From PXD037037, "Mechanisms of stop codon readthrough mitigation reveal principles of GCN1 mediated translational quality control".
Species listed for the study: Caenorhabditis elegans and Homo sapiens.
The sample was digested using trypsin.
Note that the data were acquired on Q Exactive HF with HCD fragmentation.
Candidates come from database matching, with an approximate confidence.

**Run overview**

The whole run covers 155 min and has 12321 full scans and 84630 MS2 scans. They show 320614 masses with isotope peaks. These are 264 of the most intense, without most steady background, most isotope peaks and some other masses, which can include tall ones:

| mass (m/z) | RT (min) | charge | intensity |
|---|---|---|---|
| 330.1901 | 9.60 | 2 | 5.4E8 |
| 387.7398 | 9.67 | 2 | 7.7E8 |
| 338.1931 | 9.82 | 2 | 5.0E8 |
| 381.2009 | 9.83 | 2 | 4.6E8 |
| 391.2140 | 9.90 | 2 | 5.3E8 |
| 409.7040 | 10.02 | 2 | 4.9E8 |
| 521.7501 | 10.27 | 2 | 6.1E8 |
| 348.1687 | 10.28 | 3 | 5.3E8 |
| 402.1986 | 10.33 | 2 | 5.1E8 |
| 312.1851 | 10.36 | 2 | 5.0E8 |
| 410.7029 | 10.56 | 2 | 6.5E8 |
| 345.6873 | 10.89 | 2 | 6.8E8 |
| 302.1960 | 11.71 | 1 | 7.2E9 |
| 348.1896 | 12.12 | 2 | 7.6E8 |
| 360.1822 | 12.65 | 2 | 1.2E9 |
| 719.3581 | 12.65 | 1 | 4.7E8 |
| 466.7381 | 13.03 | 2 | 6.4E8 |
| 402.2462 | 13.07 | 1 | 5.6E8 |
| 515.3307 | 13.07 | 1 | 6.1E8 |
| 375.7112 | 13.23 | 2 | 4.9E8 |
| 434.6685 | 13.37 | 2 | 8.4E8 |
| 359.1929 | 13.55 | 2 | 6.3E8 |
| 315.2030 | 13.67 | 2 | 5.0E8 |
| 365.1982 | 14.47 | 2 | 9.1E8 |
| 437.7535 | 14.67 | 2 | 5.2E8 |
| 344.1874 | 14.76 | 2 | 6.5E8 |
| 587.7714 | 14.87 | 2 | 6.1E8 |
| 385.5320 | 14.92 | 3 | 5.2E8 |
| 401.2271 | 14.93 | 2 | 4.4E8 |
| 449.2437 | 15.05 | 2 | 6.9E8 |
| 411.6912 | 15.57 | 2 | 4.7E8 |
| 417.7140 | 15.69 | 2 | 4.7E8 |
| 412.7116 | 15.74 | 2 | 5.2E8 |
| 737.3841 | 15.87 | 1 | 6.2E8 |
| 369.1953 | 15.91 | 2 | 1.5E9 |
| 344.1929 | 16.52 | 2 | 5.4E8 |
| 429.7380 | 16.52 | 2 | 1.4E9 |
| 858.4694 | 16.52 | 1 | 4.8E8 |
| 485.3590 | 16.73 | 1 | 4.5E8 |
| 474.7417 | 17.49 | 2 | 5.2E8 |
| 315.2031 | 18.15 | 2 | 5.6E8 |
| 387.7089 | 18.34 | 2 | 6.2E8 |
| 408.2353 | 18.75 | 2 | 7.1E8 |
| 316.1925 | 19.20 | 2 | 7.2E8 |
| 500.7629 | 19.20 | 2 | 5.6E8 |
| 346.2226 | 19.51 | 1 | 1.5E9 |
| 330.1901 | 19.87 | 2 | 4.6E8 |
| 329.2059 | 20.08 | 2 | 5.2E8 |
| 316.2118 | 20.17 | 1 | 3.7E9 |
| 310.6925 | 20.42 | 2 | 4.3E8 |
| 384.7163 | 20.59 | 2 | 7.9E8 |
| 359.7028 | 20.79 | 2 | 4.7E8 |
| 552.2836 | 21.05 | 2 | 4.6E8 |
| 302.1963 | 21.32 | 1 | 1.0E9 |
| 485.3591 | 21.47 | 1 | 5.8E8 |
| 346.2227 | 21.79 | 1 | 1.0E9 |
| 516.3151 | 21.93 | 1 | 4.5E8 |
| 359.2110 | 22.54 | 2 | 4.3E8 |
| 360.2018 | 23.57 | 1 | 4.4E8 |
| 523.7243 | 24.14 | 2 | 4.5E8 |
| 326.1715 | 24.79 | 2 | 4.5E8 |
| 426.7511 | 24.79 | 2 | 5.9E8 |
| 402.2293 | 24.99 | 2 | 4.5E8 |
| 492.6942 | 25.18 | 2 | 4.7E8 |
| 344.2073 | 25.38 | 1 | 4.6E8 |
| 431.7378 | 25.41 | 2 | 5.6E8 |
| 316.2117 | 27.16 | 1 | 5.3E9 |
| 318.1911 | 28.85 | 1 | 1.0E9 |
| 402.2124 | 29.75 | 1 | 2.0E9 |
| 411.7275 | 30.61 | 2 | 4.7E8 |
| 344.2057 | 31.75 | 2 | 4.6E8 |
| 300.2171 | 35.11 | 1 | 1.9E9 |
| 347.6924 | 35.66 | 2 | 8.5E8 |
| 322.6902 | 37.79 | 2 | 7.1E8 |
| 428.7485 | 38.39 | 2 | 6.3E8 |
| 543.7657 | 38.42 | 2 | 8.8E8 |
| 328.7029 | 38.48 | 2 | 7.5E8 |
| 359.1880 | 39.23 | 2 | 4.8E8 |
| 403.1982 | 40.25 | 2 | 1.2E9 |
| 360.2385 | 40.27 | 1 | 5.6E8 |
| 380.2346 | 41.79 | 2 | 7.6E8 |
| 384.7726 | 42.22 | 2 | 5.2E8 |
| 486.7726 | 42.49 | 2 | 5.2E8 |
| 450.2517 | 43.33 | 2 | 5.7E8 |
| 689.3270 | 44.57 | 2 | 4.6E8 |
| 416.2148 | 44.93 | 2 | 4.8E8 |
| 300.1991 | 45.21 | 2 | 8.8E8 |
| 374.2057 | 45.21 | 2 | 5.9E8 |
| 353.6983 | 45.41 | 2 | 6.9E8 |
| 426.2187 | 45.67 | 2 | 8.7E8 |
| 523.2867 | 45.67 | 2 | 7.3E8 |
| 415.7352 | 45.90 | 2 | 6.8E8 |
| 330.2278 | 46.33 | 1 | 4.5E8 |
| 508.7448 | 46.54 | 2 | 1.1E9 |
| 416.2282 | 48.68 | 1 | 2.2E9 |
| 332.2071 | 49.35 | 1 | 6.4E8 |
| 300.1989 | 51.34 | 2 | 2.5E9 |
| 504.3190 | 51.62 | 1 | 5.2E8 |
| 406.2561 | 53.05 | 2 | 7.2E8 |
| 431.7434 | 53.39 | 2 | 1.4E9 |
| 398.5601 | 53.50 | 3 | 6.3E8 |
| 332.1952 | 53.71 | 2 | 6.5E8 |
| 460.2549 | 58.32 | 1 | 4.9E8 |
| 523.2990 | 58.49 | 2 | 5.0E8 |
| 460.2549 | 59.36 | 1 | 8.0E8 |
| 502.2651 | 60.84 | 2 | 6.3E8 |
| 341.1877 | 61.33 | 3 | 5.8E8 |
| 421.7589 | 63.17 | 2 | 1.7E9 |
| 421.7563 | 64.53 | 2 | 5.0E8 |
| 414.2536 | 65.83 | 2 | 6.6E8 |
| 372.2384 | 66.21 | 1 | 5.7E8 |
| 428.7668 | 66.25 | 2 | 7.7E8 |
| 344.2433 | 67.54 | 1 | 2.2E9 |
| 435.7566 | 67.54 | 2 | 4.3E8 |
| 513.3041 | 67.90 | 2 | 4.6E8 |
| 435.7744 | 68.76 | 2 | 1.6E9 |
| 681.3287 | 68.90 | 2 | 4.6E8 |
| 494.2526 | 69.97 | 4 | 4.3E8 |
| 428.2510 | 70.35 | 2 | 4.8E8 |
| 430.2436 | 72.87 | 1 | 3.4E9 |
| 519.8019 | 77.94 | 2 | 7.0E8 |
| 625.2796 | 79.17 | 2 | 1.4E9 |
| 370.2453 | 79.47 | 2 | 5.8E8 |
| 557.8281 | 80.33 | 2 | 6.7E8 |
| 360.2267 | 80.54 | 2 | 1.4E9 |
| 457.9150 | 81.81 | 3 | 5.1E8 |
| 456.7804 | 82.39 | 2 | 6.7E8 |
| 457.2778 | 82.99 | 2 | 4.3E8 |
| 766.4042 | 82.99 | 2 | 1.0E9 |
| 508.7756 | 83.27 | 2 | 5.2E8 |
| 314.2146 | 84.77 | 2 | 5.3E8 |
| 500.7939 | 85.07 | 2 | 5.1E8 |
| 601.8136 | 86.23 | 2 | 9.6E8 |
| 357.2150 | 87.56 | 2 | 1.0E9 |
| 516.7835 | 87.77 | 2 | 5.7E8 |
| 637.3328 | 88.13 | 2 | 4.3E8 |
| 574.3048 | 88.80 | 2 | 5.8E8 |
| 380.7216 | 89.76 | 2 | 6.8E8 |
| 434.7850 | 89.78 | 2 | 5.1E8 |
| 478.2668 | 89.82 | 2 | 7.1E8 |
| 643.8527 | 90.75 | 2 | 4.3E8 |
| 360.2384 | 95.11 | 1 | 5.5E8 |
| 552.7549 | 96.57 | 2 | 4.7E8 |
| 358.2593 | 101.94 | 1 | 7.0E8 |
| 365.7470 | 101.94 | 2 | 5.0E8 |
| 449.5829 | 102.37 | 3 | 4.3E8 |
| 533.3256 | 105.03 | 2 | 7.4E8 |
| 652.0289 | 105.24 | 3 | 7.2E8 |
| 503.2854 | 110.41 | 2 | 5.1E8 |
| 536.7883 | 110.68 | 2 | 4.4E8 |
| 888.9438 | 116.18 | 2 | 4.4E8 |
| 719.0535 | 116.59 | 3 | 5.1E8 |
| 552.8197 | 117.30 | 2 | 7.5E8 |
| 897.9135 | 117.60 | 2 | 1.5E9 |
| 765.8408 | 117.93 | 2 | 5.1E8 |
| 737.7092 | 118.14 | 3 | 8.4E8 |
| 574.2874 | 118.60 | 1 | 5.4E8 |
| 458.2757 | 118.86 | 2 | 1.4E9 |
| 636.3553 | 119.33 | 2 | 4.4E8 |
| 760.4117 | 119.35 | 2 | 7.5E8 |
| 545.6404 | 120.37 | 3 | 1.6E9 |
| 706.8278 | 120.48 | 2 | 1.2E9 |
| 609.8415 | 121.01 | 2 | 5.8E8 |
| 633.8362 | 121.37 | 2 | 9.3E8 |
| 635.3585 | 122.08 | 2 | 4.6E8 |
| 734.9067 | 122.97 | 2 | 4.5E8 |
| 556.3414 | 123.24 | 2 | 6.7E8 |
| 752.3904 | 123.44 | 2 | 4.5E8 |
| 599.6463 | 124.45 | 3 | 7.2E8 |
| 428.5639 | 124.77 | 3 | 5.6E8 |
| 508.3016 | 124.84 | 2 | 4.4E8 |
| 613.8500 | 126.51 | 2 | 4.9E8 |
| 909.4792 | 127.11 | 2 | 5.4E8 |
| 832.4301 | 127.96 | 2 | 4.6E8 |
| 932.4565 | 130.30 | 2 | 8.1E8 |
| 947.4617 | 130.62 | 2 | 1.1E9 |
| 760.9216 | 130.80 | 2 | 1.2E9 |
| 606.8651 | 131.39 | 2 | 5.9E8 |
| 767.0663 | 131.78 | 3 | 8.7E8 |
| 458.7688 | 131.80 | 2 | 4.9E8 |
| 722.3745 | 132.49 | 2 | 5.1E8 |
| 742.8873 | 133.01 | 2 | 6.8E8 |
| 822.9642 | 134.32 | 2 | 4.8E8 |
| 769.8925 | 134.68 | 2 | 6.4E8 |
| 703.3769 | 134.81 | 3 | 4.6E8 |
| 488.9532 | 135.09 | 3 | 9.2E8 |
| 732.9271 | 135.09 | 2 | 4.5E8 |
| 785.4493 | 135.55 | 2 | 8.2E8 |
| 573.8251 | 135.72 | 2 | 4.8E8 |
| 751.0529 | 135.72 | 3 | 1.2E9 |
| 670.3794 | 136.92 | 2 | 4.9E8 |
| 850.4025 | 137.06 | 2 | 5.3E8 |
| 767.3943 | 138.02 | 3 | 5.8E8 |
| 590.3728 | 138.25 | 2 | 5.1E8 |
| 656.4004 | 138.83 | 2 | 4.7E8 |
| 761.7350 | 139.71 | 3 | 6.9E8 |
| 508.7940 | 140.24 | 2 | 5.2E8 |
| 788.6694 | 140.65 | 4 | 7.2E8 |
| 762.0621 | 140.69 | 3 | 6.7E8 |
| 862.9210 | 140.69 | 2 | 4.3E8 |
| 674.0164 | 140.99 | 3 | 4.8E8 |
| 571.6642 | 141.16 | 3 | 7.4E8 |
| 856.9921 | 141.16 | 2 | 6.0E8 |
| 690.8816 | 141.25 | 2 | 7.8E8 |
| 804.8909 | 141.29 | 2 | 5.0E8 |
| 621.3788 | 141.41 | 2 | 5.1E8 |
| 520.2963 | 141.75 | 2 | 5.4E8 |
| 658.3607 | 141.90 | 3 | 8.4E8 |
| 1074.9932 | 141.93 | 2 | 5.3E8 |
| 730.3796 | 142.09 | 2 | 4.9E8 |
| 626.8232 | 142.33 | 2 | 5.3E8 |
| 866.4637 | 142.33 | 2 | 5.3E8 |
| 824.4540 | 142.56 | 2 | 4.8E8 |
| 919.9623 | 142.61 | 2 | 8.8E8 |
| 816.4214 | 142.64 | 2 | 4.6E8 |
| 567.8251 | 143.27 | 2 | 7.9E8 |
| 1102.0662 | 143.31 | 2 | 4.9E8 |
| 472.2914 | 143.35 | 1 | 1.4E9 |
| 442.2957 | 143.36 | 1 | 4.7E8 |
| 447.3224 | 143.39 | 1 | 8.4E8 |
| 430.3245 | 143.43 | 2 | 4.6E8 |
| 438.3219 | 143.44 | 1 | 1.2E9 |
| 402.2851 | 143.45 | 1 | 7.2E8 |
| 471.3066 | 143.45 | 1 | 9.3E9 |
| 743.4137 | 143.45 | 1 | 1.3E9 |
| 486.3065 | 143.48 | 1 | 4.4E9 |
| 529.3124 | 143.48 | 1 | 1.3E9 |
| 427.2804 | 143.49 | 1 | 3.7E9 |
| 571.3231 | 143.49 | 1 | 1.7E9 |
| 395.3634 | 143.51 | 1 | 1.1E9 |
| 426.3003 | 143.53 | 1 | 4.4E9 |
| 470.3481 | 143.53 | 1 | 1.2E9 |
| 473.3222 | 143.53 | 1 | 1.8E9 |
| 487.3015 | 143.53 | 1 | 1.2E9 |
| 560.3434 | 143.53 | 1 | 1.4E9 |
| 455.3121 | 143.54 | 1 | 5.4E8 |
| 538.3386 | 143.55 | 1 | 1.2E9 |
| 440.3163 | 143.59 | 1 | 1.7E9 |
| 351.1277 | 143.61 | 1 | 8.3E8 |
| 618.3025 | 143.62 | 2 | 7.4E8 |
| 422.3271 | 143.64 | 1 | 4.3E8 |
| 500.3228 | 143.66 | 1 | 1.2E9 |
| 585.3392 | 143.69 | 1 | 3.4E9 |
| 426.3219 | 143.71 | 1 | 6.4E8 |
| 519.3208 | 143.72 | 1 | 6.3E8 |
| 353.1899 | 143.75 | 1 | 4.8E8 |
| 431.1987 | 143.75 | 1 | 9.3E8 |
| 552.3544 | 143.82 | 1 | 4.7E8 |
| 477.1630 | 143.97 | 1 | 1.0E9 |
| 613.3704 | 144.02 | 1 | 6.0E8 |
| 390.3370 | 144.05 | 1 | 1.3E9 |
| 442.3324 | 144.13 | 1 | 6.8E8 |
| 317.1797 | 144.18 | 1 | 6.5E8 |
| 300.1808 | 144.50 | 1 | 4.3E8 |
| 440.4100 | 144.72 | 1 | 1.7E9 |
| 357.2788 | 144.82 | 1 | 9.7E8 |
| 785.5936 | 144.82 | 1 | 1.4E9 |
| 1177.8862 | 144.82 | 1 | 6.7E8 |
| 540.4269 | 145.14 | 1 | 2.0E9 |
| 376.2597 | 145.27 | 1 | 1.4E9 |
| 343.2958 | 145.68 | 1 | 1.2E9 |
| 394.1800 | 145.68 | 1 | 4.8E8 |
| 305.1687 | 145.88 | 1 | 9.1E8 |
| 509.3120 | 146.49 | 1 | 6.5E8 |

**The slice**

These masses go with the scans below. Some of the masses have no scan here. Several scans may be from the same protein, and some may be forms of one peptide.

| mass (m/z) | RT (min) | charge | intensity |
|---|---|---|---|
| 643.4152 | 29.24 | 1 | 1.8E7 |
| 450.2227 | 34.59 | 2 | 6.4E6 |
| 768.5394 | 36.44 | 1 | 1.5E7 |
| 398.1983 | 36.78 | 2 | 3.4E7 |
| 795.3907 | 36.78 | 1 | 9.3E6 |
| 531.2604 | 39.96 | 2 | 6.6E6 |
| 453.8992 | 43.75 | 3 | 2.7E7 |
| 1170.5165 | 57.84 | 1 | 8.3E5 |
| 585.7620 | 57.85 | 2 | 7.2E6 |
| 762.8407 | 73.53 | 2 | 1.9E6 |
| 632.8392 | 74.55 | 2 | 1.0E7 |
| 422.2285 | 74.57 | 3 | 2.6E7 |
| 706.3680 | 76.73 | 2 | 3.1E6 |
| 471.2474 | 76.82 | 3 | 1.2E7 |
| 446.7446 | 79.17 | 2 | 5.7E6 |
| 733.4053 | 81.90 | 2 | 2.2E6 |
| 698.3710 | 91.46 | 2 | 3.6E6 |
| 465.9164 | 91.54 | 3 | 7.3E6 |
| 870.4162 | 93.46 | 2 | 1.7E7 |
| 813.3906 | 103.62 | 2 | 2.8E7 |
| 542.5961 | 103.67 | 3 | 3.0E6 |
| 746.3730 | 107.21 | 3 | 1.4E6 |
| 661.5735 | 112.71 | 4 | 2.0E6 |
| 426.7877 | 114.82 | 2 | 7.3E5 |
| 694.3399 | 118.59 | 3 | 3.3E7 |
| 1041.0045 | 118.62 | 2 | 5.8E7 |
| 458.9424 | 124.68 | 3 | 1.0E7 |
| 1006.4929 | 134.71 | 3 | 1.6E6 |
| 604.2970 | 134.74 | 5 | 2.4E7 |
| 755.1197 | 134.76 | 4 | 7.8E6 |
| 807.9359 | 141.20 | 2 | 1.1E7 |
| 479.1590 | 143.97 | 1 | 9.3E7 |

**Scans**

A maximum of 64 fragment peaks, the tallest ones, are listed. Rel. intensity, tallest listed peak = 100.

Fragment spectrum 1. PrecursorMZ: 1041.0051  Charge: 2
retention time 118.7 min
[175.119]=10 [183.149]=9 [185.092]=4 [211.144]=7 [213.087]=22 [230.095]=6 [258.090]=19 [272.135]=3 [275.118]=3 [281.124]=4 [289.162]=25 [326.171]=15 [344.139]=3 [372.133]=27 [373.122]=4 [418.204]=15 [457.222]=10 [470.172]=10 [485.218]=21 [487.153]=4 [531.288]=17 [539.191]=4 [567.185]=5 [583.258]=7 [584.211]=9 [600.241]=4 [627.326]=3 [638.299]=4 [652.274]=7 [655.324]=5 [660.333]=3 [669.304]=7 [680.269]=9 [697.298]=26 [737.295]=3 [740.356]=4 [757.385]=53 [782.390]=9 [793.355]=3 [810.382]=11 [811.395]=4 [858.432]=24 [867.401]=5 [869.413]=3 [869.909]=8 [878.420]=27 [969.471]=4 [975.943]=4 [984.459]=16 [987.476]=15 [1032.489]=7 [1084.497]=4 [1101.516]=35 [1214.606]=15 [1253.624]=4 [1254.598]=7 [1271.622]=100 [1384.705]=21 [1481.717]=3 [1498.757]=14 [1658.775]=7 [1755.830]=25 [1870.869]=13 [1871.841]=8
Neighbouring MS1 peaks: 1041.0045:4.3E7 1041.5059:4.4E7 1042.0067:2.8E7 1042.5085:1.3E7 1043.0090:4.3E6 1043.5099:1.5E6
Peptide call: IPDPC[+57.0215]NIGLNETPEIENR, confident
Peak labels:
175.119	y1
183.149	a2
185.092	internal-PD-28
211.144	b2
213.087	internal-PD
230.095	internal-PC[+57.0215]-28
258.090	internal-PC[+57.0215]
272.135	y2-17
289.162	y2
326.171	b3
372.133	internal-PC[+57.0215]N
418.204	y3
470.172	internal-PDPC[+57.0215]
485.218	internal-PC[+57.0215]NI
531.288	y4
583.258	b5
584.211	internal-PDPC[+57.0215]N
655.324	internal-PC[+57.0215]NIGL
660.333	y5
669.304	a6
680.269	b6-17
697.298	b6
740.356	y6-17
757.385	y6
782.390	a7
793.355	b7-17
810.382	b7
858.432	y7
867.401	b8
869.413	y15-18^2
869.909	y15-17^2
878.420	y15^2
969.471	y8-18
975.943	y17-17^2
984.459	y17^2
987.476	y8
1032.489	parent-17^2
1084.497	y9-17
1101.516	y9
1214.606	y10
1254.598	y11-17
1271.622	y11
1384.705	y12
1481.717	y13-17
1498.757	y13
1658.775	y14
1755.830	y15
1870.869	y16

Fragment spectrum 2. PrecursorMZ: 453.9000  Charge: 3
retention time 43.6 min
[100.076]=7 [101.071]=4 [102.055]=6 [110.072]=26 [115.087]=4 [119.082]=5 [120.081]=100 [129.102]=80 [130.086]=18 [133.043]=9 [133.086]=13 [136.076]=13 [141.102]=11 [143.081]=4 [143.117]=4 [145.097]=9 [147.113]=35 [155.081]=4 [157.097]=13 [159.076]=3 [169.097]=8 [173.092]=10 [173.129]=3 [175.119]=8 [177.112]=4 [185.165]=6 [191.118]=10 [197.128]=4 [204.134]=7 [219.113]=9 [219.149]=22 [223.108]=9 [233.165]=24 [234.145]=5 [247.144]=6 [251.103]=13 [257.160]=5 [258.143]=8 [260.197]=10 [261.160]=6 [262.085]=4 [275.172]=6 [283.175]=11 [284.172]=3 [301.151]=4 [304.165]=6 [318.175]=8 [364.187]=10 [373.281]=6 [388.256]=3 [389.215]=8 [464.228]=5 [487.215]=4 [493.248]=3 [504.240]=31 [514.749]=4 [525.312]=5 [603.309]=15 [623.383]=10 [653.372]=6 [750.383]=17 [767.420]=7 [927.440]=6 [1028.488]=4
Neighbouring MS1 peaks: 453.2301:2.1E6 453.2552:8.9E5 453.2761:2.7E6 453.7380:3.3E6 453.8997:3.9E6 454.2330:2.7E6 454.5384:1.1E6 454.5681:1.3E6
Peptide call: IFATC[+57.0215]NGAHIQK, confident
Peak labels:
101.071	immonium Q
110.072	immonium H
120.081	immonium F
129.102	y1-18
130.086	y1-17
133.043	immonium C(cam)
147.113	y1
233.165	a2
257.160	y2-18
258.143	y2-17
261.160	b2
275.172	y2
388.256	y3
464.228	y8^2
514.749	y9^2
525.312	y4
653.372	y6
750.383	y7-17
767.420	y7
927.440	y8
1028.488	y9
Probable co-eluting peptide: GVFVDANGK (2+), giving b2 157.097, y2 204.134, b3 304.165, y3 318.175, y4 389.215, y5 504.240, y6 603.309

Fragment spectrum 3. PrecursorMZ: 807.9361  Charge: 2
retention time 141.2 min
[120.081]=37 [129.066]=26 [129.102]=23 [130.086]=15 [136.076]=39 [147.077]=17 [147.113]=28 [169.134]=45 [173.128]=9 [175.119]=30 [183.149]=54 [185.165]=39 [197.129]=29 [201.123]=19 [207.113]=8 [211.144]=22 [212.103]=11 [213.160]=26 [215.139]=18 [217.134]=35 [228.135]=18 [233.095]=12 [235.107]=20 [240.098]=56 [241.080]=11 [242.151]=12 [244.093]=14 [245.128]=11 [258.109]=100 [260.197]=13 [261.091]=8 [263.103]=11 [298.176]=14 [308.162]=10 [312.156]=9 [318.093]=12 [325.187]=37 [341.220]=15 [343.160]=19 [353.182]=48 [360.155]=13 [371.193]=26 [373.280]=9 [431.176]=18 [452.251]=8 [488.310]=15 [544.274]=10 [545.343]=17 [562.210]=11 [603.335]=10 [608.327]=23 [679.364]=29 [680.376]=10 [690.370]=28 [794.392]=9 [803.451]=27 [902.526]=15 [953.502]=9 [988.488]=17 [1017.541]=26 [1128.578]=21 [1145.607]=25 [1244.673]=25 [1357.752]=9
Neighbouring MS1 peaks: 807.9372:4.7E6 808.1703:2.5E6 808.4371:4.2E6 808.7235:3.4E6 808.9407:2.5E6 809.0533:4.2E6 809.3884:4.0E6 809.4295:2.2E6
Peptide call: EQIVQDVISDDLLK, confident
Peak labels:
129.102	y1-18
130.086	y1-17
147.113	y1
240.098	b2-18
241.080	b2-17
258.109	b2
260.197	y2
318.093	internal-SDD
341.220	internal-QIV
343.160	internal-VQD
353.182	b3-18
371.193	b3
373.280	y3
431.176	internal-ISDD
452.251	b4-18
488.310	y4
603.335	y5
690.370	y6
803.451	y7
902.526	y8
1017.541	y9
1128.578	y10-17
1145.607	y10
1244.673	y11
1357.752	y12

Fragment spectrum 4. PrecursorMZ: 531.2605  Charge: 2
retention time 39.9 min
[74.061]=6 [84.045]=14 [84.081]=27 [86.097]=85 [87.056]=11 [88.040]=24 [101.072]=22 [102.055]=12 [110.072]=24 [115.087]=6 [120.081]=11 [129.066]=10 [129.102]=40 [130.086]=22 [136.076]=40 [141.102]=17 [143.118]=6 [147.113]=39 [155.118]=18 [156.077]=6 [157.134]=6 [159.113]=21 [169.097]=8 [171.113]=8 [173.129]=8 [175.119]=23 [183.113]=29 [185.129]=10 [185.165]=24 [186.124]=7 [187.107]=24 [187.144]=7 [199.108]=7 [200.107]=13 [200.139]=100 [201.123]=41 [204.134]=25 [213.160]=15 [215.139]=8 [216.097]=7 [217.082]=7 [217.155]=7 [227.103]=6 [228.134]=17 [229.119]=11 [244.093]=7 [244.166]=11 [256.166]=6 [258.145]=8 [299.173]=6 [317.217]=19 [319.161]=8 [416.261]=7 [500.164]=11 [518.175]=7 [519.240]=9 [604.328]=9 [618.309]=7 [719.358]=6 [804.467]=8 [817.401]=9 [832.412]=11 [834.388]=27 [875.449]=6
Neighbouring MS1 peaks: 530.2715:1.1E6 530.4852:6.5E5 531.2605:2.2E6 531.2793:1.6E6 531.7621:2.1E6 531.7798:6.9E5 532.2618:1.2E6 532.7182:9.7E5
Peptide call: NIDDGTEIGK, confident
Peak labels:
74.061	immonium T
84.045	immonium E-18
84.081	immonium K-17
86.097	immonium L/I
87.056	a1
88.040	immonium D
102.055	immonium E
129.102	y1-18
130.086	y1-17
147.113	y1
186.124	y2-18
187.107	y2-17
200.139	a2
204.134	y2
228.134	b2
317.217	y3
604.328	y6
719.358	y7
834.388	y8

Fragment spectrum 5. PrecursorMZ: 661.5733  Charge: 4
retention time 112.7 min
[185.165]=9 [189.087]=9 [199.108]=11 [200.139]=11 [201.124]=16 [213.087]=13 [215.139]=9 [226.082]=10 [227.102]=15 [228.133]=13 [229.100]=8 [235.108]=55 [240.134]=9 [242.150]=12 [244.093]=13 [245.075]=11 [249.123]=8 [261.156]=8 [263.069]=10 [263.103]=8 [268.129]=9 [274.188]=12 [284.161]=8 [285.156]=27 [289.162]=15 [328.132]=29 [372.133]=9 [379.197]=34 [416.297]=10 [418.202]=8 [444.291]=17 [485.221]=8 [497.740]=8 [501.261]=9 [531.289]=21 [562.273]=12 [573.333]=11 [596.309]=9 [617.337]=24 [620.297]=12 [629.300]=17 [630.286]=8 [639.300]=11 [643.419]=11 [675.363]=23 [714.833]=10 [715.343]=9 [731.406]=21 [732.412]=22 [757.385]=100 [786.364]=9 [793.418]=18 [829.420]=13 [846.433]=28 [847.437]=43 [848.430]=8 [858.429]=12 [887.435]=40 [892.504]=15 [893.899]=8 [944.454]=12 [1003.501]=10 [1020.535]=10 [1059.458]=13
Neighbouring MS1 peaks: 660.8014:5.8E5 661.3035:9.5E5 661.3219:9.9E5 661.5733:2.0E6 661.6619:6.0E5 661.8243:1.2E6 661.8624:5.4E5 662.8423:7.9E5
Peptide call: YQNRIPDPC[+57.0215]NIGLNETPEIENR via the M+1 peak, probable
Peak labels:
285.156	internal-NIG
289.162	y2
372.133	internal-PC[+57.0215]N
379.197	y6^2
418.202	y3
485.221	internal-PC[+57.0215]NI
531.289	y4
562.273	b4
675.363	b5
714.833	b12^2
757.385	y6
858.429	y7
887.435	b7

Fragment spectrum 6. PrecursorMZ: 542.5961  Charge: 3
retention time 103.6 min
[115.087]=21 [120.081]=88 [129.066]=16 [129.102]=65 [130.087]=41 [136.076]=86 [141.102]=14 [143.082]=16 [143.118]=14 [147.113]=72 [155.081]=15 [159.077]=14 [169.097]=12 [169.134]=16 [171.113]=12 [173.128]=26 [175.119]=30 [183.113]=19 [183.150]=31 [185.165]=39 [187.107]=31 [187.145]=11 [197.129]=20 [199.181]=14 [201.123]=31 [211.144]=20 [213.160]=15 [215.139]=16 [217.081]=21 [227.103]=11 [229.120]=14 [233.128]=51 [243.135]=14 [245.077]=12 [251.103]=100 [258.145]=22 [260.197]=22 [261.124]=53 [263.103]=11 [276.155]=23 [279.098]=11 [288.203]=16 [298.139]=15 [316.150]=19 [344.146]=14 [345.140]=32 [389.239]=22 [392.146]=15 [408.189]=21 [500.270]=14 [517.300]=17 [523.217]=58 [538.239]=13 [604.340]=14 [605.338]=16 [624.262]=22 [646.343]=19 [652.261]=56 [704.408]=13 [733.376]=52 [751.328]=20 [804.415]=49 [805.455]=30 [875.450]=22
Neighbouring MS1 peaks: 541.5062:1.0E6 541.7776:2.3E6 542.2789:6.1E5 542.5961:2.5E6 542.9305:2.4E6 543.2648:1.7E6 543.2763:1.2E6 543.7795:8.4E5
Peptide call: PYFDEVAASEQLEK, confident
Peak labels:
115.087	internal-AA-28
120.081	immonium F
129.102	y1-18
130.087	y1-17
136.076	immonium Y
143.082	internal-AA
143.118	internal-VA-28
147.113	y1
159.077	internal-AS
171.113	internal-VA
201.123	internal-EV-28
215.139	internal-LE-28
217.081	internal-SE
229.120	internal-EV
233.128	a2
243.135	internal-LE
245.077	internal-DE
258.145	y2-18
261.124	b2
263.103	internal-FD
276.155	y2
344.146	internal-DEV
345.140	internal-SEQ
389.239	y3
392.146	internal-FDE
408.189	b3
500.270	y4-17
517.300	y4
523.217	b4
624.262	a5
646.343	y5
652.261	b5
733.376	y6
751.328	b6
804.415	y7
875.450	y8

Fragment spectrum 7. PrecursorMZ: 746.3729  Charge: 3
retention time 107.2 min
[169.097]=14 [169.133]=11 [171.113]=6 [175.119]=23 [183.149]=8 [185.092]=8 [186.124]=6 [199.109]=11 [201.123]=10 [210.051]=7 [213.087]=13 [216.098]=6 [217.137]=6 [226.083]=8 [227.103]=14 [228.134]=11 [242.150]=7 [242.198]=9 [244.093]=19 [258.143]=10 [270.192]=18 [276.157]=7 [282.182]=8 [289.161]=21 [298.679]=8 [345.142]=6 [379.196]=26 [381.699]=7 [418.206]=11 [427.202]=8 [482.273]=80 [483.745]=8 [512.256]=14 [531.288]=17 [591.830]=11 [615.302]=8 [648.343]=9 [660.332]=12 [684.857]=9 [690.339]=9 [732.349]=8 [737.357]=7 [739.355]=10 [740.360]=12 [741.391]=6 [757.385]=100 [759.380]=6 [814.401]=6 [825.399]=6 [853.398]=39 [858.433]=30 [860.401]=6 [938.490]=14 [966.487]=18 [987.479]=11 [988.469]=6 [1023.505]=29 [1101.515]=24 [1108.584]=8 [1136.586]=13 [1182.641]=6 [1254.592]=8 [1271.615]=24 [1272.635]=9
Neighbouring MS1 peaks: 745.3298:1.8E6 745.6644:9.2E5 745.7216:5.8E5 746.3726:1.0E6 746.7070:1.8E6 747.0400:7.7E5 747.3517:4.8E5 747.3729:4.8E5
Against scan 1, this peptide measures about 156.10 Da heavier. The peaks in common include that scan's y3, y4, y5, y6, y7, y8, y9 and y11. Moved by the same mass: that scan's b3 to 482.273 (b4 here), b5 to 739.355 (b6 here), b6 to 853.398 (b7 here), b7 to 966.487 (b8 here), b8 to 1023.505 (b9 here).
Peptide call: RIPDPC[+57.0215]NIGLNETPEIENR, confident
Peak labels:
171.113	internal-IG
175.119	y1
185.092	internal-PD-28
199.109	internal-TP
213.087	internal-PD
216.098	internal-NE-28
226.083	internal-NE-18
227.103	internal-PE
228.134	internal-NI
242.198	a2
244.093	internal-NE
270.192	b2
289.161	y2
345.142	internal-NET
379.196	y6^2
418.206	y3
427.202	b7^2
482.273	b4
483.745	b8^2
512.256	b9^2
531.288	y4
660.332	y5
690.339	b12^2
732.349	b13-17^2
739.355	b6
740.360	parent-18^3
757.385	y6
825.399	a7
853.398	b7
858.433	y7
938.490	a8
966.487	b8
987.479	y8
1023.505	b9
1101.515	y9
1136.586	b10
1254.592	y11-17
1271.615	y11

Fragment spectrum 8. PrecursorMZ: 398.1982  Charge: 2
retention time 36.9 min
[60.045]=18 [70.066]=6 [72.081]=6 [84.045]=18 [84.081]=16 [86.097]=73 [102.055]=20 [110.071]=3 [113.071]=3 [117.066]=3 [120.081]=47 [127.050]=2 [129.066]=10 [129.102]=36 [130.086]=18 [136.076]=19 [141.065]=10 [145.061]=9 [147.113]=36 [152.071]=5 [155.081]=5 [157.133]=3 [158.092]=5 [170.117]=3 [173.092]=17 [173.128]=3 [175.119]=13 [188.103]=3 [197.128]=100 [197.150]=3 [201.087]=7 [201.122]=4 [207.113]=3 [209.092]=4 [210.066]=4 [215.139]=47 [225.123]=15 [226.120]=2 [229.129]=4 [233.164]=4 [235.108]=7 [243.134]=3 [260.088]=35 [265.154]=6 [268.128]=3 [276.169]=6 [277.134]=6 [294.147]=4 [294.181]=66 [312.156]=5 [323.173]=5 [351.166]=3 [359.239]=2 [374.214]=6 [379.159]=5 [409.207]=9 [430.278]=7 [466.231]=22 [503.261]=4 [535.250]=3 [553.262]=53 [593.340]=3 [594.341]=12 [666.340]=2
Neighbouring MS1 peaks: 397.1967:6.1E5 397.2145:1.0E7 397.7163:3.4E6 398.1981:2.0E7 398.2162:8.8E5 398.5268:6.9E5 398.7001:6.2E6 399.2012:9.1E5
Peptide call: ELSGDFK, confident
Peak labels:
60.045	immonium S
84.045	immonium E-18
84.081	immonium K-17
86.097	immonium L/I
102.055	a1
117.066	internal-SG-28
120.081	immonium F
127.050	internal-SG-18
129.102	y1-18
130.086	y1-17
145.061	internal-SG
147.113	y1
173.128	internal-LS-28
201.122	internal-LS
215.139	a2
225.123	b2-18
243.134	b2
260.088	internal-SGD
268.128	y5-18^2
276.169	y2-18
277.134	y5^2
294.181	y2
312.156	b3-18
409.207	y3
466.231	y4
535.250	y5-18
553.262	y5
666.340	y6

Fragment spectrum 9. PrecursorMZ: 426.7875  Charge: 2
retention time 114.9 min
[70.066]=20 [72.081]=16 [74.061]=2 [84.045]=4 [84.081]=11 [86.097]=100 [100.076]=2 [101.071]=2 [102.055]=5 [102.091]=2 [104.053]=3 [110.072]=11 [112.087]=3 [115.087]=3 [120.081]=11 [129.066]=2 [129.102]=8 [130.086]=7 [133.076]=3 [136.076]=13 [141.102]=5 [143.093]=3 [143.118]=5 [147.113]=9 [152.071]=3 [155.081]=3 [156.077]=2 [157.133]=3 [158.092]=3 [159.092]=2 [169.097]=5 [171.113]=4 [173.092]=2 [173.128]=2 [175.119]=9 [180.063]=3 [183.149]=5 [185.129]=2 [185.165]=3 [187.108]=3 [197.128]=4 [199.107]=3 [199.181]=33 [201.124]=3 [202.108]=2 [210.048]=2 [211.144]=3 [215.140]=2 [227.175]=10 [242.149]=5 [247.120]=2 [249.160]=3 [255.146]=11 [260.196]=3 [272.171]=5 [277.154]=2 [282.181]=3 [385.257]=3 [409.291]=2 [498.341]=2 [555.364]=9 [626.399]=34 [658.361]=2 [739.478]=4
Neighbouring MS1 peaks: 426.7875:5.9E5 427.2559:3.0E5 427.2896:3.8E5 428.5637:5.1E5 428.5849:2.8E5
Peptide call: LLAGLLPR, confident
Peak labels:
70.066	immonium P
86.097	immonium L/I
101.071	internal-AG-28
112.087	immonium R-17
129.066	internal-AG
143.118	internal-GL-28
157.133	internal-LA-28
158.092	y1-17
171.113	internal-GL
175.119	y1
183.149	internal-LP-28
185.129	internal-LA
199.181	a2
211.144	internal-LP
227.175	b2
242.149	internal-LAG
255.146	y2-17
272.171	y2
385.257	y3
498.341	y4
555.364	y5
626.399	y6
739.478	y7

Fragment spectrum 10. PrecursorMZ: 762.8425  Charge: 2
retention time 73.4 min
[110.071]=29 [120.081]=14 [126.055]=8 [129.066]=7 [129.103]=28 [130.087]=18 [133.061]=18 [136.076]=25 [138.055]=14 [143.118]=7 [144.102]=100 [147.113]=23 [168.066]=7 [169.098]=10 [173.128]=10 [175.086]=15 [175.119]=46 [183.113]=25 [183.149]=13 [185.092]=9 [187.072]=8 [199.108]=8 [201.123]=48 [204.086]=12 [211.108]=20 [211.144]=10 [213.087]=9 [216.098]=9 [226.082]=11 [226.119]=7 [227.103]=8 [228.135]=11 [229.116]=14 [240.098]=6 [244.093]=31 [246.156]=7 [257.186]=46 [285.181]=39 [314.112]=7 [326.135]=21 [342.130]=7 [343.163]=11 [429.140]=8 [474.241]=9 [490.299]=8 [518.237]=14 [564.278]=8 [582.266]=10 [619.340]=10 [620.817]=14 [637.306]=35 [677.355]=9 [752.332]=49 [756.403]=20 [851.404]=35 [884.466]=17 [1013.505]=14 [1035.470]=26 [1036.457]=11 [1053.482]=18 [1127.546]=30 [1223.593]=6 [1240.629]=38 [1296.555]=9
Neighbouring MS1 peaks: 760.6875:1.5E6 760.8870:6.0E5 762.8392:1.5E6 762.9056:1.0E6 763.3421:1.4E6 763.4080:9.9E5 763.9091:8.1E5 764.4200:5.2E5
Peptide call: EVDQW[+15.9949]VDYNNAR, probable
Peak labels:
136.076	immonium Y
175.119	y1
201.123	a2
211.108	b2-18
229.116	b2
246.156	y2
326.135	b3-18
343.163	internal-VDQ
474.241	y4
518.237	y8-18^2
582.266	y9-18^2
637.306	y5
752.332	y6
851.404	y7
1035.470	y8-18
1036.457	y8-17
1053.482	y8
1296.555	y10

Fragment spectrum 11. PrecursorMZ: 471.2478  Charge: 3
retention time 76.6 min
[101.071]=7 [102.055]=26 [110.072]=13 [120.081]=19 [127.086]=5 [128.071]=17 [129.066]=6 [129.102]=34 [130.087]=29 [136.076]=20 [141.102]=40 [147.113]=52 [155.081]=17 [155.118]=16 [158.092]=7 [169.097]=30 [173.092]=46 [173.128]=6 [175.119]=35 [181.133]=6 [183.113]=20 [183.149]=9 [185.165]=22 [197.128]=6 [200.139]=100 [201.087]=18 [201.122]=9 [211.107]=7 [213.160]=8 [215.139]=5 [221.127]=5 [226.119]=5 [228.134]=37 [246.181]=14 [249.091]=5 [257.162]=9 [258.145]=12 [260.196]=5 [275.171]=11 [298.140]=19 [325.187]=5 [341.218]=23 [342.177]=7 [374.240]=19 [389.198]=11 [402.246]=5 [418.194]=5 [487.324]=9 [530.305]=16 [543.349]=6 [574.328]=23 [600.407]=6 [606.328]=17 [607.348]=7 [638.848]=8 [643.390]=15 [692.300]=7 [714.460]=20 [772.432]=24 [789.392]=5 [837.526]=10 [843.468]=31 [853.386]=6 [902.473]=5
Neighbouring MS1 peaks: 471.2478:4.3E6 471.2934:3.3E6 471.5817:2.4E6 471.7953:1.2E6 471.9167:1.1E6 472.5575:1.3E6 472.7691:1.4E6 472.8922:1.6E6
Peptide call: AEYRDGLTM[+15.9949]LVK, probable
Peak labels:
102.055	immonium E
129.102	y1-18
130.087	y1-17
136.076	immonium Y
147.113	y1
173.092	a2
201.087	b2
246.181	y2
543.349	y5-64
574.328	y10-64^2
606.328	y10^2
607.348	y5
692.300	b6

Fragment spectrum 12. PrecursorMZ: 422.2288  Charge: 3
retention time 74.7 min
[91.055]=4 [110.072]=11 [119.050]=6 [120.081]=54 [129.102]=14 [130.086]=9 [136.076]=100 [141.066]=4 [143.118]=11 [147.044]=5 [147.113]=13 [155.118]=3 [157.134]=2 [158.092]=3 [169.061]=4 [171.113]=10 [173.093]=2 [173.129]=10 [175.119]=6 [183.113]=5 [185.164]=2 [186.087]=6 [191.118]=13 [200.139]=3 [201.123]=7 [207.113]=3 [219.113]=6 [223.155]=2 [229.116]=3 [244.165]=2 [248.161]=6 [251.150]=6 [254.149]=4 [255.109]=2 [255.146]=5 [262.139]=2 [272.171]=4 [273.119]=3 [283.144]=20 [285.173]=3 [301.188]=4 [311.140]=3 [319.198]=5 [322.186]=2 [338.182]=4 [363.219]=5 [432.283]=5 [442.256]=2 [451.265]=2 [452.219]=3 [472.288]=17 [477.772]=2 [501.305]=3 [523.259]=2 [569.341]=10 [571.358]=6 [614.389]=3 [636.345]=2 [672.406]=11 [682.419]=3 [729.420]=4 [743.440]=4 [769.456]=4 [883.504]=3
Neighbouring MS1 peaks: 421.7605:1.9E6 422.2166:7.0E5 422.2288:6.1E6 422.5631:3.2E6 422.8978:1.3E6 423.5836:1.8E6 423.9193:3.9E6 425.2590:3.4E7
Peptide call: YFANSIHLATK, confident
Peak labels:
110.072	immonium H
120.081	immonium F
129.102	y1-18
130.086	y1-17
136.076	immonium Y
147.113	y1
158.092	internal-AN-28
173.093	internal-AT
173.129	internal-SI-28
183.113	internal-SI-18
186.087	internal-AN
191.118	internal-FA-28
201.123	internal-SI
219.113	internal-FA
223.155	internal-IH-28
248.161	y2
251.150	internal-IH
255.109	internal-ANS-18
273.119	internal-ANS
283.144	a2
285.173	y5^2
301.188	y3-18
311.140	b2
319.198	y3
322.186	internal-HLA
338.182	internal-SIH
432.283	y4
442.256	y8^2
451.265	internal-SIHL
477.772	y9^2
569.341	y5
682.419	y6
769.456	y7
883.504	y8
Probable co-eluting peptide: VATVSLPR (2+), giving b2 171.113, y1 175.119, y2 272.171, y4 472.288, y5 571.358, y6 672.406, y7 743.440

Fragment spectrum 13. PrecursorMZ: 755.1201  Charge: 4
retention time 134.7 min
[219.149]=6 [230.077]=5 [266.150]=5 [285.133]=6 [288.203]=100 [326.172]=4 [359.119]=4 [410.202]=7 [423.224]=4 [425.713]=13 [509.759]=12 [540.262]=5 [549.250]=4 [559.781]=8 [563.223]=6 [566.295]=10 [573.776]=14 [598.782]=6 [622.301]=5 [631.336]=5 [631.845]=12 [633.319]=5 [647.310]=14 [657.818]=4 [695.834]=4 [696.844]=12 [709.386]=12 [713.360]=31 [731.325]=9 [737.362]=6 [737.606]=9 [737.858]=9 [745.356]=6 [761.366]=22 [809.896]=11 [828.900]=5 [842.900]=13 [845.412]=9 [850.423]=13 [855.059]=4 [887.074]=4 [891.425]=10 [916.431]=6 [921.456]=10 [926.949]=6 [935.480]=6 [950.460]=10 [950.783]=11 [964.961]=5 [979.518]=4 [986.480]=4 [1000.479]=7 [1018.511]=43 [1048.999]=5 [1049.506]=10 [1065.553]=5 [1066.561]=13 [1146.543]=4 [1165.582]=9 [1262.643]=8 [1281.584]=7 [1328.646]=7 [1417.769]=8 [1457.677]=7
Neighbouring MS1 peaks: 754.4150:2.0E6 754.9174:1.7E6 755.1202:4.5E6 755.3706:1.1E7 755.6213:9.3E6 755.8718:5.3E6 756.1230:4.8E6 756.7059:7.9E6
Peptide call: APPVEHFDRQHFVEYFPAHFYDLR, confident
Peak labels:
266.150	b3
285.133	internal-HF
288.203	y2
326.172	internal-PVE
423.224	internal-PPVE
425.713	y6^2
509.759	y8^2
563.223	internal-HFYD
566.295	y4
657.818	b11^2
713.360	y5
737.362	y23^4
737.606	y23^4 13C
737.858	y23^4 13C2
845.412	b14^2
850.423	y6
921.456	y7
926.949	b15^2
950.460	y22^3
1000.479	b16^2
1018.511	y8
1048.999	b17^2
1049.506	b9
1165.582	y9
1328.646	y10
1457.677	y11

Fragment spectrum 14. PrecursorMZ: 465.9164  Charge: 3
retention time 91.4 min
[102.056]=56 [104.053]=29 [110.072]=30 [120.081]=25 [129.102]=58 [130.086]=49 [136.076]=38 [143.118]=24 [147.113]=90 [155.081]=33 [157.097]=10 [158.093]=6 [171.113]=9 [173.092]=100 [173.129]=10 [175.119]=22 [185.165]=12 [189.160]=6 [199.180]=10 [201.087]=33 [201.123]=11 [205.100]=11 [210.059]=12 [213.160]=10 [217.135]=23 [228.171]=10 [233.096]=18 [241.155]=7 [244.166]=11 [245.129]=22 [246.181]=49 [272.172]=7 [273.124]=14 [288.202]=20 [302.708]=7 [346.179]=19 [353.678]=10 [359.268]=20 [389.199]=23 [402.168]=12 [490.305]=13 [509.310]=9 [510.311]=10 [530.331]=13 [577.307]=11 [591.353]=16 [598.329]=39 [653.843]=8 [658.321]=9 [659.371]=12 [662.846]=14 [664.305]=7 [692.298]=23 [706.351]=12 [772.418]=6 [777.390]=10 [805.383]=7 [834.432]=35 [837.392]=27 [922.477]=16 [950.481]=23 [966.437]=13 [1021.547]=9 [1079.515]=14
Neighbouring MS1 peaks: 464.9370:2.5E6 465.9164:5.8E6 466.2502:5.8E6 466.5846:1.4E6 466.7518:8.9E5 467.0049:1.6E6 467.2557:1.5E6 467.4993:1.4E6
Against scan 11, the neutral mass is about 15.99 Da lighter. Shared peaks include scan 11's b2, b6, y1 and y2. Moved by the same mass, divided by the ion's charge: that scan's y5 to 591.353, y10^2 to 598.329.
Peptide call: AEYRDGLTMLVK, confident
Peak labels:
102.056	immonium E
104.053	immonium M
129.102	y1-18
130.086	y1-17
136.076	immonium Y
147.113	y1
173.092	a2
201.087	b2
228.171	y2-18
246.181	y2
346.179	internal-LTM
359.268	y3
490.305	y4
591.353	y5
598.329	y10^2
653.843	y11-18^2
662.846	y11^2
664.305	a6
692.298	b6
777.390	a7
805.383	b7

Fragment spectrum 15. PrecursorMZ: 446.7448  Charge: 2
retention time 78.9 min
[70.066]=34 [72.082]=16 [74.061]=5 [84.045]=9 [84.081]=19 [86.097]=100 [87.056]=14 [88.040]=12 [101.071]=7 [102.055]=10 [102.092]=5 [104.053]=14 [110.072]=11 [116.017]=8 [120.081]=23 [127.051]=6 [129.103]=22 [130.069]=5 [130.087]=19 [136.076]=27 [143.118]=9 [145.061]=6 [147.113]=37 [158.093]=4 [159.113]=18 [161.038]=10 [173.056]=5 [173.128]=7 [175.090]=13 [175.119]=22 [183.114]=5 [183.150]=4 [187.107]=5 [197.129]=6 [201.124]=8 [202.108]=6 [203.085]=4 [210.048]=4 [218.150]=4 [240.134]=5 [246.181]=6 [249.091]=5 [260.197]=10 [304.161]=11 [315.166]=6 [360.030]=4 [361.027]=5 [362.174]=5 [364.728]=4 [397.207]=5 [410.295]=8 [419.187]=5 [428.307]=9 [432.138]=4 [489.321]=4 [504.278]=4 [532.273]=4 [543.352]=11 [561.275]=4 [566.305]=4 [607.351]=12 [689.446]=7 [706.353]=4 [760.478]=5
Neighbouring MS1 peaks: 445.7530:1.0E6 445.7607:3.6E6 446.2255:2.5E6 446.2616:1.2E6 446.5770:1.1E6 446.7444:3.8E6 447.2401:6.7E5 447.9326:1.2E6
Compared with scan 11, the neutral mass is about 519.25 Da lighter. Recurring here: scan 11's y1, y2 and y5. Moved by the same mass: that scan's b6 to 173.056 (b2 here).
Peptide call: DGLTM[+15.9949]LVK, probable
Peak labels:
72.082	immonium V
74.061	immonium T
84.081	immonium K-17
86.097	immonium L/I
88.040	a1
104.053	immonium M
129.103	y1-18
130.087	y1-17
145.061	a2
147.113	y1
173.056	b2
246.181	y2
362.174	internal-LTM[+15.9949]
543.352	y5-64
607.351	y5

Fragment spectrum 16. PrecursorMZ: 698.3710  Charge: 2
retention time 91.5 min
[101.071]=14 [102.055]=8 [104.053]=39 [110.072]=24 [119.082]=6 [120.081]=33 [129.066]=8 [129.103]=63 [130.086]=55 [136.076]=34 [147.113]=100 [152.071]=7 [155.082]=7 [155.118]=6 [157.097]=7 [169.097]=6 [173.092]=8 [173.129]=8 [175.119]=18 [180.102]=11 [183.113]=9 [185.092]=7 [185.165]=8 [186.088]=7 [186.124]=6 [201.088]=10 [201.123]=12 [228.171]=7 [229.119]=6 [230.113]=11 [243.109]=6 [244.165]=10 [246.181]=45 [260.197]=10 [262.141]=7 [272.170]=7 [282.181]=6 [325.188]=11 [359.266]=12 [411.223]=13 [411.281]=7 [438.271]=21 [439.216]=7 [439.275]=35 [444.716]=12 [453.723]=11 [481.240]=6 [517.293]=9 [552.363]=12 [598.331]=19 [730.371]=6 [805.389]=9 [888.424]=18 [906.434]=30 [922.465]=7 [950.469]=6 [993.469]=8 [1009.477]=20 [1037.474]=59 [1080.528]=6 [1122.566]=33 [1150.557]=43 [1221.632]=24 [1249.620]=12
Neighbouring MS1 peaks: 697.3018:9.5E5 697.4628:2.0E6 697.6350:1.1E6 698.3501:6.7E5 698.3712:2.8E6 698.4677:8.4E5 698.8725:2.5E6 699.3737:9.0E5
Same neutral mass as scan 14, at another charge and at about the same time. Shared peaks include scan 14's b2, b7, y1, y2, y3 and y10^2.
Peptide call: AEYRDGLTMLVK, confident
Peak labels:
102.055	immonium E
104.053	immonium M
129.103	y1-18
130.086	y1-17
136.076	immonium Y
147.113	y1
173.092	a2
201.088	b2
228.171	y2-18
246.181	y2
359.266	y3
444.716	b8-18^2
453.723	b8^2
598.331	y10^2
805.389	b7
888.424	b8-18
906.434	b8
1009.477	a9
1037.474	b9
1122.566	a10
1150.557	b10
1221.632	a11
1249.620	b11

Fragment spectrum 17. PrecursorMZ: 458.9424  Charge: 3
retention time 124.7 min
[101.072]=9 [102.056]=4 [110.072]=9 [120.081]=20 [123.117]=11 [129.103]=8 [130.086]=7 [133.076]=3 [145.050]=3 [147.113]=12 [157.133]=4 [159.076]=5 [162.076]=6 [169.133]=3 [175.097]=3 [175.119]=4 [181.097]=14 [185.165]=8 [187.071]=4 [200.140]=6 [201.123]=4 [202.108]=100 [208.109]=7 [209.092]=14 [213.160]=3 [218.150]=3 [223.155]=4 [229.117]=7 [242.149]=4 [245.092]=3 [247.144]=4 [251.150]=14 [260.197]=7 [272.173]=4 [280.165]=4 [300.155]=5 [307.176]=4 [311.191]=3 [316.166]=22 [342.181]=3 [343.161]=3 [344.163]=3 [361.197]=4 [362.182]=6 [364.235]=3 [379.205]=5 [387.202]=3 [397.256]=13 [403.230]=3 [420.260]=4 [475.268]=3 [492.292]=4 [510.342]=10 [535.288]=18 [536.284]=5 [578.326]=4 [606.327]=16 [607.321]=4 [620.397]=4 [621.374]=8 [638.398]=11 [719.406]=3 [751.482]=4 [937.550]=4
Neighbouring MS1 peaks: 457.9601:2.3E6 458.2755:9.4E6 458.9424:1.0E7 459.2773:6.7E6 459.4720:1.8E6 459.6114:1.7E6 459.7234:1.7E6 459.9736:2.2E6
Peptide call: QPVLDALQIHLK, confident
Peak labels:
101.072	a1
110.072	immonium H
129.103	y1-18
130.086	y1-17
147.113	y1
208.109	b2-18
209.092	b2-17
260.197	y2
300.155	internal-LDA
307.176	b3-18
311.191	y5-17^2
364.235	internal-IHL
397.256	y3
420.260	b4-18
492.292	internal-LQIH
510.342	y4
535.288	b5-18
606.327	b6-18
621.374	y5-17
638.398	y5
719.406	b7-18
751.482	y6
937.550	y8

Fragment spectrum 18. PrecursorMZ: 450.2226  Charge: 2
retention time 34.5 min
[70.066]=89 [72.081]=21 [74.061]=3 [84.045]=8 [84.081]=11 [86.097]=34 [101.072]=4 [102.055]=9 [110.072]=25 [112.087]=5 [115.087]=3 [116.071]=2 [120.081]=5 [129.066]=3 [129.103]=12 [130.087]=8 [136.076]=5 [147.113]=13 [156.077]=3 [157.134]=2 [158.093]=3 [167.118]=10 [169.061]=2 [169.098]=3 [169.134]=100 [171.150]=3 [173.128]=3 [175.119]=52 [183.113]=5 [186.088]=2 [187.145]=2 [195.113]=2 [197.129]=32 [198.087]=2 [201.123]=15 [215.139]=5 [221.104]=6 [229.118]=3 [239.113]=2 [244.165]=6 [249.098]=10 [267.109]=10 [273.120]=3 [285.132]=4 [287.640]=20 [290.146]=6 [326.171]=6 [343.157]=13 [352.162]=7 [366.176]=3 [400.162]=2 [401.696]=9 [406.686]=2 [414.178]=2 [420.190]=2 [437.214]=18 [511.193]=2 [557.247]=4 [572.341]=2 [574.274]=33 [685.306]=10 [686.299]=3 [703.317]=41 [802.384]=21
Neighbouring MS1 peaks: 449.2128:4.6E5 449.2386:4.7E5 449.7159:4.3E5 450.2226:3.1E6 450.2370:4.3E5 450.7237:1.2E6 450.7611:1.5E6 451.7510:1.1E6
Peptide call: PVEHFDR, confident
Peak labels:
70.066	immonium P
72.081	immonium V
84.045	immonium E-18
102.055	immonium E
110.072	immonium H
112.087	immonium R-17
120.081	immonium F
158.093	y1-17
169.134	a2
175.119	y1
197.129	b2
201.123	internal-VE-28
229.118	internal-VE
239.113	internal-EH-28
249.098	internal-EH-18
267.109	internal-EH
273.120	y2-17
285.132	internal-HF
287.640	y4^2
290.146	y2
326.171	b3
343.157	y5-18^2
352.162	y5^2
366.176	internal-VEH
400.162	internal-HFD
401.696	y6^2
414.178	internal-EHF
420.190	y3-17
437.214	y3
557.247	y4-17
574.274	y4
685.306	y5-18
703.317	y5
802.384	y6

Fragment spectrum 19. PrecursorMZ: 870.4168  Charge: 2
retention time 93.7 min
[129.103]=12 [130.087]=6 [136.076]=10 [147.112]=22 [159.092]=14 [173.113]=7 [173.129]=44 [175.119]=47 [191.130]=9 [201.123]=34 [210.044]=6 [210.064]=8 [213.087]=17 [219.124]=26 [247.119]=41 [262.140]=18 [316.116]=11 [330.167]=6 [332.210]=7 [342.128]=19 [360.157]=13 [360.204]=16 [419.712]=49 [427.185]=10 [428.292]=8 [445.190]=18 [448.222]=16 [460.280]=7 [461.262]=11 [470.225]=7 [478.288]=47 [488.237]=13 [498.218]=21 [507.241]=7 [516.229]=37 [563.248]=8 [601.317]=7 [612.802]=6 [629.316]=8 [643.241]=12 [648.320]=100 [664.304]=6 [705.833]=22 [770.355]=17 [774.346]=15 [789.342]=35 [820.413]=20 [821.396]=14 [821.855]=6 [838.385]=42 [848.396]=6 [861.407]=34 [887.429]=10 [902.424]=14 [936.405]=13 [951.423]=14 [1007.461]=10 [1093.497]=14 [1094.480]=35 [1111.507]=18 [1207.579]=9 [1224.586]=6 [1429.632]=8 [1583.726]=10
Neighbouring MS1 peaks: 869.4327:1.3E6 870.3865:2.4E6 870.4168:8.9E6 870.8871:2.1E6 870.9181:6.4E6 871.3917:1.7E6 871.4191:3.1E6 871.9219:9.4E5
Peptide call: SLEDAISADTSGDFRR, confident
Peak labels:
173.129	a2
175.119	y1
201.123	b2
316.116	internal-EDA
330.167	b3
427.185	b4-18
445.190	b4
460.280	y3-18
461.262	y3-17
478.288	y3
488.237	a5
498.218	b5-18
516.229	b5
601.317	a6
612.802	y11^2
629.316	b6
648.320	y12^2
705.833	y13^2
770.355	y14^2
774.346	b15-18^2
820.413	y7-18
821.396	y7-17
861.407	parent-18^2
1007.461	y9-17
1093.497	y10-18
1094.480	y10-17
1111.507	y10
1207.579	y11-17
1224.586	y11

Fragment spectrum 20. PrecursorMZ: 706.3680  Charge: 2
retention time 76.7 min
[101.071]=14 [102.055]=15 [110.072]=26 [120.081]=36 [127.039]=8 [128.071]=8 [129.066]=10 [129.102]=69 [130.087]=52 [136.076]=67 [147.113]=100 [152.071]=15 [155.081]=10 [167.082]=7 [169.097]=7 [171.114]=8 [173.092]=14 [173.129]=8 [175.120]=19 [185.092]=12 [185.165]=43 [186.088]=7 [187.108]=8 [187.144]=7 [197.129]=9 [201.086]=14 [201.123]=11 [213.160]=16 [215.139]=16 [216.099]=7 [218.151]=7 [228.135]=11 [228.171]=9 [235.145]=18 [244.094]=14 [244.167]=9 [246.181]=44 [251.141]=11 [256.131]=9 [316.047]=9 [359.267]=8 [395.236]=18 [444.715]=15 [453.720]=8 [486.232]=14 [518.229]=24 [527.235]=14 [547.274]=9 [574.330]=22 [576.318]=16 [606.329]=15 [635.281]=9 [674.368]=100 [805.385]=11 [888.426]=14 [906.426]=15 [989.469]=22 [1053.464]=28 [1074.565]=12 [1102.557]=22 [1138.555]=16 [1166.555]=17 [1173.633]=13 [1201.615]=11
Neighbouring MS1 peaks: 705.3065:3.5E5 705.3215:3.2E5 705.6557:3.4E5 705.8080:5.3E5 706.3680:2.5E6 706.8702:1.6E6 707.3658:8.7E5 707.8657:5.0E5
Same neutral mass as scan 11, at another charge and at about the same time. Shared peaks include that scan's b2, y1, y2 and y10^2.
Peptide call: AEYRDGLTM[+15.9949]LVK, confident
Peak labels:
102.055	immonium E
129.102	y1-18
130.087	y1-17
136.076	immonium Y
147.113	y1
173.092	a2
201.086	b2
228.171	y2-18
246.181	y2
359.267	y3
444.715	b8-18^2
453.720	b8^2
518.229	b9-18^2
527.235	b9^2
574.330	y10-64^2
606.329	y10^2
635.281	b5
674.368	parent-64^2
805.385	b7
888.426	b8-18
906.426	b8
989.469	b9-64
1053.464	b9
1102.557	b10-64
1138.555	a10
1166.555	b10
1201.615	b11-64

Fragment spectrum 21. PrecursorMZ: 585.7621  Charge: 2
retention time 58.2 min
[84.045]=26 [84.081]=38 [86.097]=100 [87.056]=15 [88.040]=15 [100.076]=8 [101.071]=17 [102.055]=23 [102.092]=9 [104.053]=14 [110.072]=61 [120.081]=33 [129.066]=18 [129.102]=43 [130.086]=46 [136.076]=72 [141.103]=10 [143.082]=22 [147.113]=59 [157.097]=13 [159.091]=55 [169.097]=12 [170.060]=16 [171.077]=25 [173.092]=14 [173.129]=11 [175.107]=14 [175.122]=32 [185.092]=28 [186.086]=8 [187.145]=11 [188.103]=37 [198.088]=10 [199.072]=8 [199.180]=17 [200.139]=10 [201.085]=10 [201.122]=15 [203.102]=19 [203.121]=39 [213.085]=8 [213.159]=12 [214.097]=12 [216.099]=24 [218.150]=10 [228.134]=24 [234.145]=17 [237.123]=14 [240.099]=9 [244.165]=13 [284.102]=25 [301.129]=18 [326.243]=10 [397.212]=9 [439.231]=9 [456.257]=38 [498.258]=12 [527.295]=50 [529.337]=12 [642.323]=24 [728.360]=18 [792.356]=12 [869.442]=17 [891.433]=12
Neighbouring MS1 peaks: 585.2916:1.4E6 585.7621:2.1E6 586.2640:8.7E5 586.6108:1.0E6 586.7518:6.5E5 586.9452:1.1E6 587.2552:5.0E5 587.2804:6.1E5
Peptide call: NTYFM[+15.9949]TYSK, confident
Peak labels:
84.081	immonium K-17
87.056	a1
104.053	immonium M
120.081	immonium F
129.102	y1-18
130.086	y1-17
136.076	immonium Y
147.113	y1
188.103	a2
198.088	b2-18
199.072	b2-17
216.099	b2
234.145	y2
397.212	y3
498.258	y4
728.360	y6-64
792.356	y6
891.433	y7-64

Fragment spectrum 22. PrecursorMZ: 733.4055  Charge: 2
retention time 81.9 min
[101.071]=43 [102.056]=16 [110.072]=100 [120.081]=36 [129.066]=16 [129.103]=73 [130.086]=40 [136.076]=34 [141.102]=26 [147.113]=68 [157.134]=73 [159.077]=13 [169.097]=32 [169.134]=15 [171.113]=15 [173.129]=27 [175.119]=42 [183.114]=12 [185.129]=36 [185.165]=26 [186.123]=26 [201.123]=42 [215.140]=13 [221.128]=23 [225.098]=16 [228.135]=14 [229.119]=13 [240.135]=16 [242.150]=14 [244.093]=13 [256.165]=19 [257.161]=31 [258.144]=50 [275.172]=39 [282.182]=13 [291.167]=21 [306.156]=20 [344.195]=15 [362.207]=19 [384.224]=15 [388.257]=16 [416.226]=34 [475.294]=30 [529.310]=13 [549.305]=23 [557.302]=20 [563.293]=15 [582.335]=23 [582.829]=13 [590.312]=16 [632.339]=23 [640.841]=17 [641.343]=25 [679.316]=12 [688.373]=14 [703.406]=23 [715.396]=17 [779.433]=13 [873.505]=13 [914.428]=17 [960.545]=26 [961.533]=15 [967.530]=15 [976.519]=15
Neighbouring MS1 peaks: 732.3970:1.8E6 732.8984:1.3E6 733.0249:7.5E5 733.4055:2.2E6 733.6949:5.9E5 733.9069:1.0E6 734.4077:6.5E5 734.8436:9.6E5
Peptide call: ALPAH[+15.9949]SAVLDSLQK, possible or ALP[+15.9949]AHSAVLDSLQK, unlikely
Peak labels for the leading candidate:
101.071	immonium Q
110.072	immonium H
129.103	y1-18
130.086	y1-17
147.113	y1
157.134	a2
185.129	b2
257.161	y2-18
258.144	y2-17
275.172	y2
282.182	b3
388.257	y3
475.294	y4
557.302	y10^2
590.312	y5
632.339	y12-18^2
641.343	y12^2
703.406	y6
873.505	y8
960.545	y9

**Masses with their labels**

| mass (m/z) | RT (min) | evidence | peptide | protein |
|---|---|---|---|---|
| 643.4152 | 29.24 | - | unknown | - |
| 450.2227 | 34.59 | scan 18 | PVEHFDR | atp-5 |
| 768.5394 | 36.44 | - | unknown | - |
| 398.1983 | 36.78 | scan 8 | ELSGDFK | nex-3 |
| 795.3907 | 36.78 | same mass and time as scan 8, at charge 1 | ELSGDFK | nex-3 |
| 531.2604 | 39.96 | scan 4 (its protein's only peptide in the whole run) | NIDDGTEIGK | SCRM-4 (rests on one peptide) |
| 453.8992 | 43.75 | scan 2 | IFATC[+57.0215]NGAHIQK | nex-3 |
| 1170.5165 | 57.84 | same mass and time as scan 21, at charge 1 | NTYFM[+15.9949]TYSK | nex-3 |
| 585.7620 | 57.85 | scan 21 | NTYFM[+15.9949]TYSK | nex-3 |
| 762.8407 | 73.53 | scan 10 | EVDQW[+15.9949]VDYNNAR | atp-5 |
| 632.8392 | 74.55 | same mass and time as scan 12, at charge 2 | YFANSIHLATK | nex-3 |
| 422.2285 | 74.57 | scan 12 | YFANSIHLATK | nex-3 |
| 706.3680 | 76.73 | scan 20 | AEYRDGLTM[+15.9949]LVK | nex-3 |
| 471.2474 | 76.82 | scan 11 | AEYRDGLTM[+15.9949]LVK | nex-3 |
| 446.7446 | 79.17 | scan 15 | DGLTM[+15.9949]LVK | nex-3 |
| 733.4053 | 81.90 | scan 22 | ALPAH[+15.9949]SAVLDSLQK (uncertain) | atp-5, if the peptide is right |
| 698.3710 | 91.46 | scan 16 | AEYRDGLTMLVK | nex-3 |
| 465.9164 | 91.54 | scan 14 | AEYRDGLTMLVK | nex-3 |
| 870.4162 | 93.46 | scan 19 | SLEDAISADTSGDFRR | nex-3 |
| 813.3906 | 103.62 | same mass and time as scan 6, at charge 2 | PYFDEVAASEQLEK | nex-3 |
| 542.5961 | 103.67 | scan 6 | PYFDEVAASEQLEK | nex-3 |
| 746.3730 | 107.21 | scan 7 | RIPDPC[+57.0215]NIGLNETPEIENR | atp-5 |
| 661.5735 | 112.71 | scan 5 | YQNRIPDPC[+57.0215]NIGLNETPEIENR via the M+1 peak | atp-5 |
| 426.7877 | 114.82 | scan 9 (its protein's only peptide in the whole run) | LLAGLLPR | cpsf-2 (rests on one peptide) |
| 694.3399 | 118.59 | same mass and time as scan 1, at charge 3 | IPDPC[+57.0215]NIGLNETPEIENR | atp-5 |
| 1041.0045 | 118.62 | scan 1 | IPDPC[+57.0215]NIGLNETPEIENR | atp-5 |
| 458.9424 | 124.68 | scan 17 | QPVLDALQIHLK | puf-9 |
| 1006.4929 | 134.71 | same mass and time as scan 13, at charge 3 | APPVEHFDRQHFVEYFPAHFYDLR | atp-5 |
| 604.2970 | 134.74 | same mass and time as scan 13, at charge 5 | APPVEHFDRQHFVEYFPAHFYDLR | atp-5 |
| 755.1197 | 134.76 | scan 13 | APPVEHFDRQHFVEYFPAHFYDLR | atp-5 |
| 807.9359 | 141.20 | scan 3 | EQIVQDVISDDLLK | puf-9 |
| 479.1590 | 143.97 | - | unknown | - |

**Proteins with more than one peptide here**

- Scans 1, 5, 7, 10, 13 and 18: 6 peptides of ATP synthase subunit d, mitochondrial (atp-5, Q17763). These scans cover residues 94-105 and 130-175 of its 191 residues. Scan 22 may belong here too.
- Scans 2, 6, 8, 11, 12, 14, 15, 16, 19, 20 and 21: 8 peptides of Annexin (nex-3, Q27473). These scans cover residues 10-23, 122-146, 192-203, 223-229, 245-255 and 301-312 of its 317 residues.
- Scans 3 and 17: 2 peptides of PUM-HD domain-containing protein (puf-9, Q23191). These scans cover residues 521-532 and 557-570 of its 703 residues.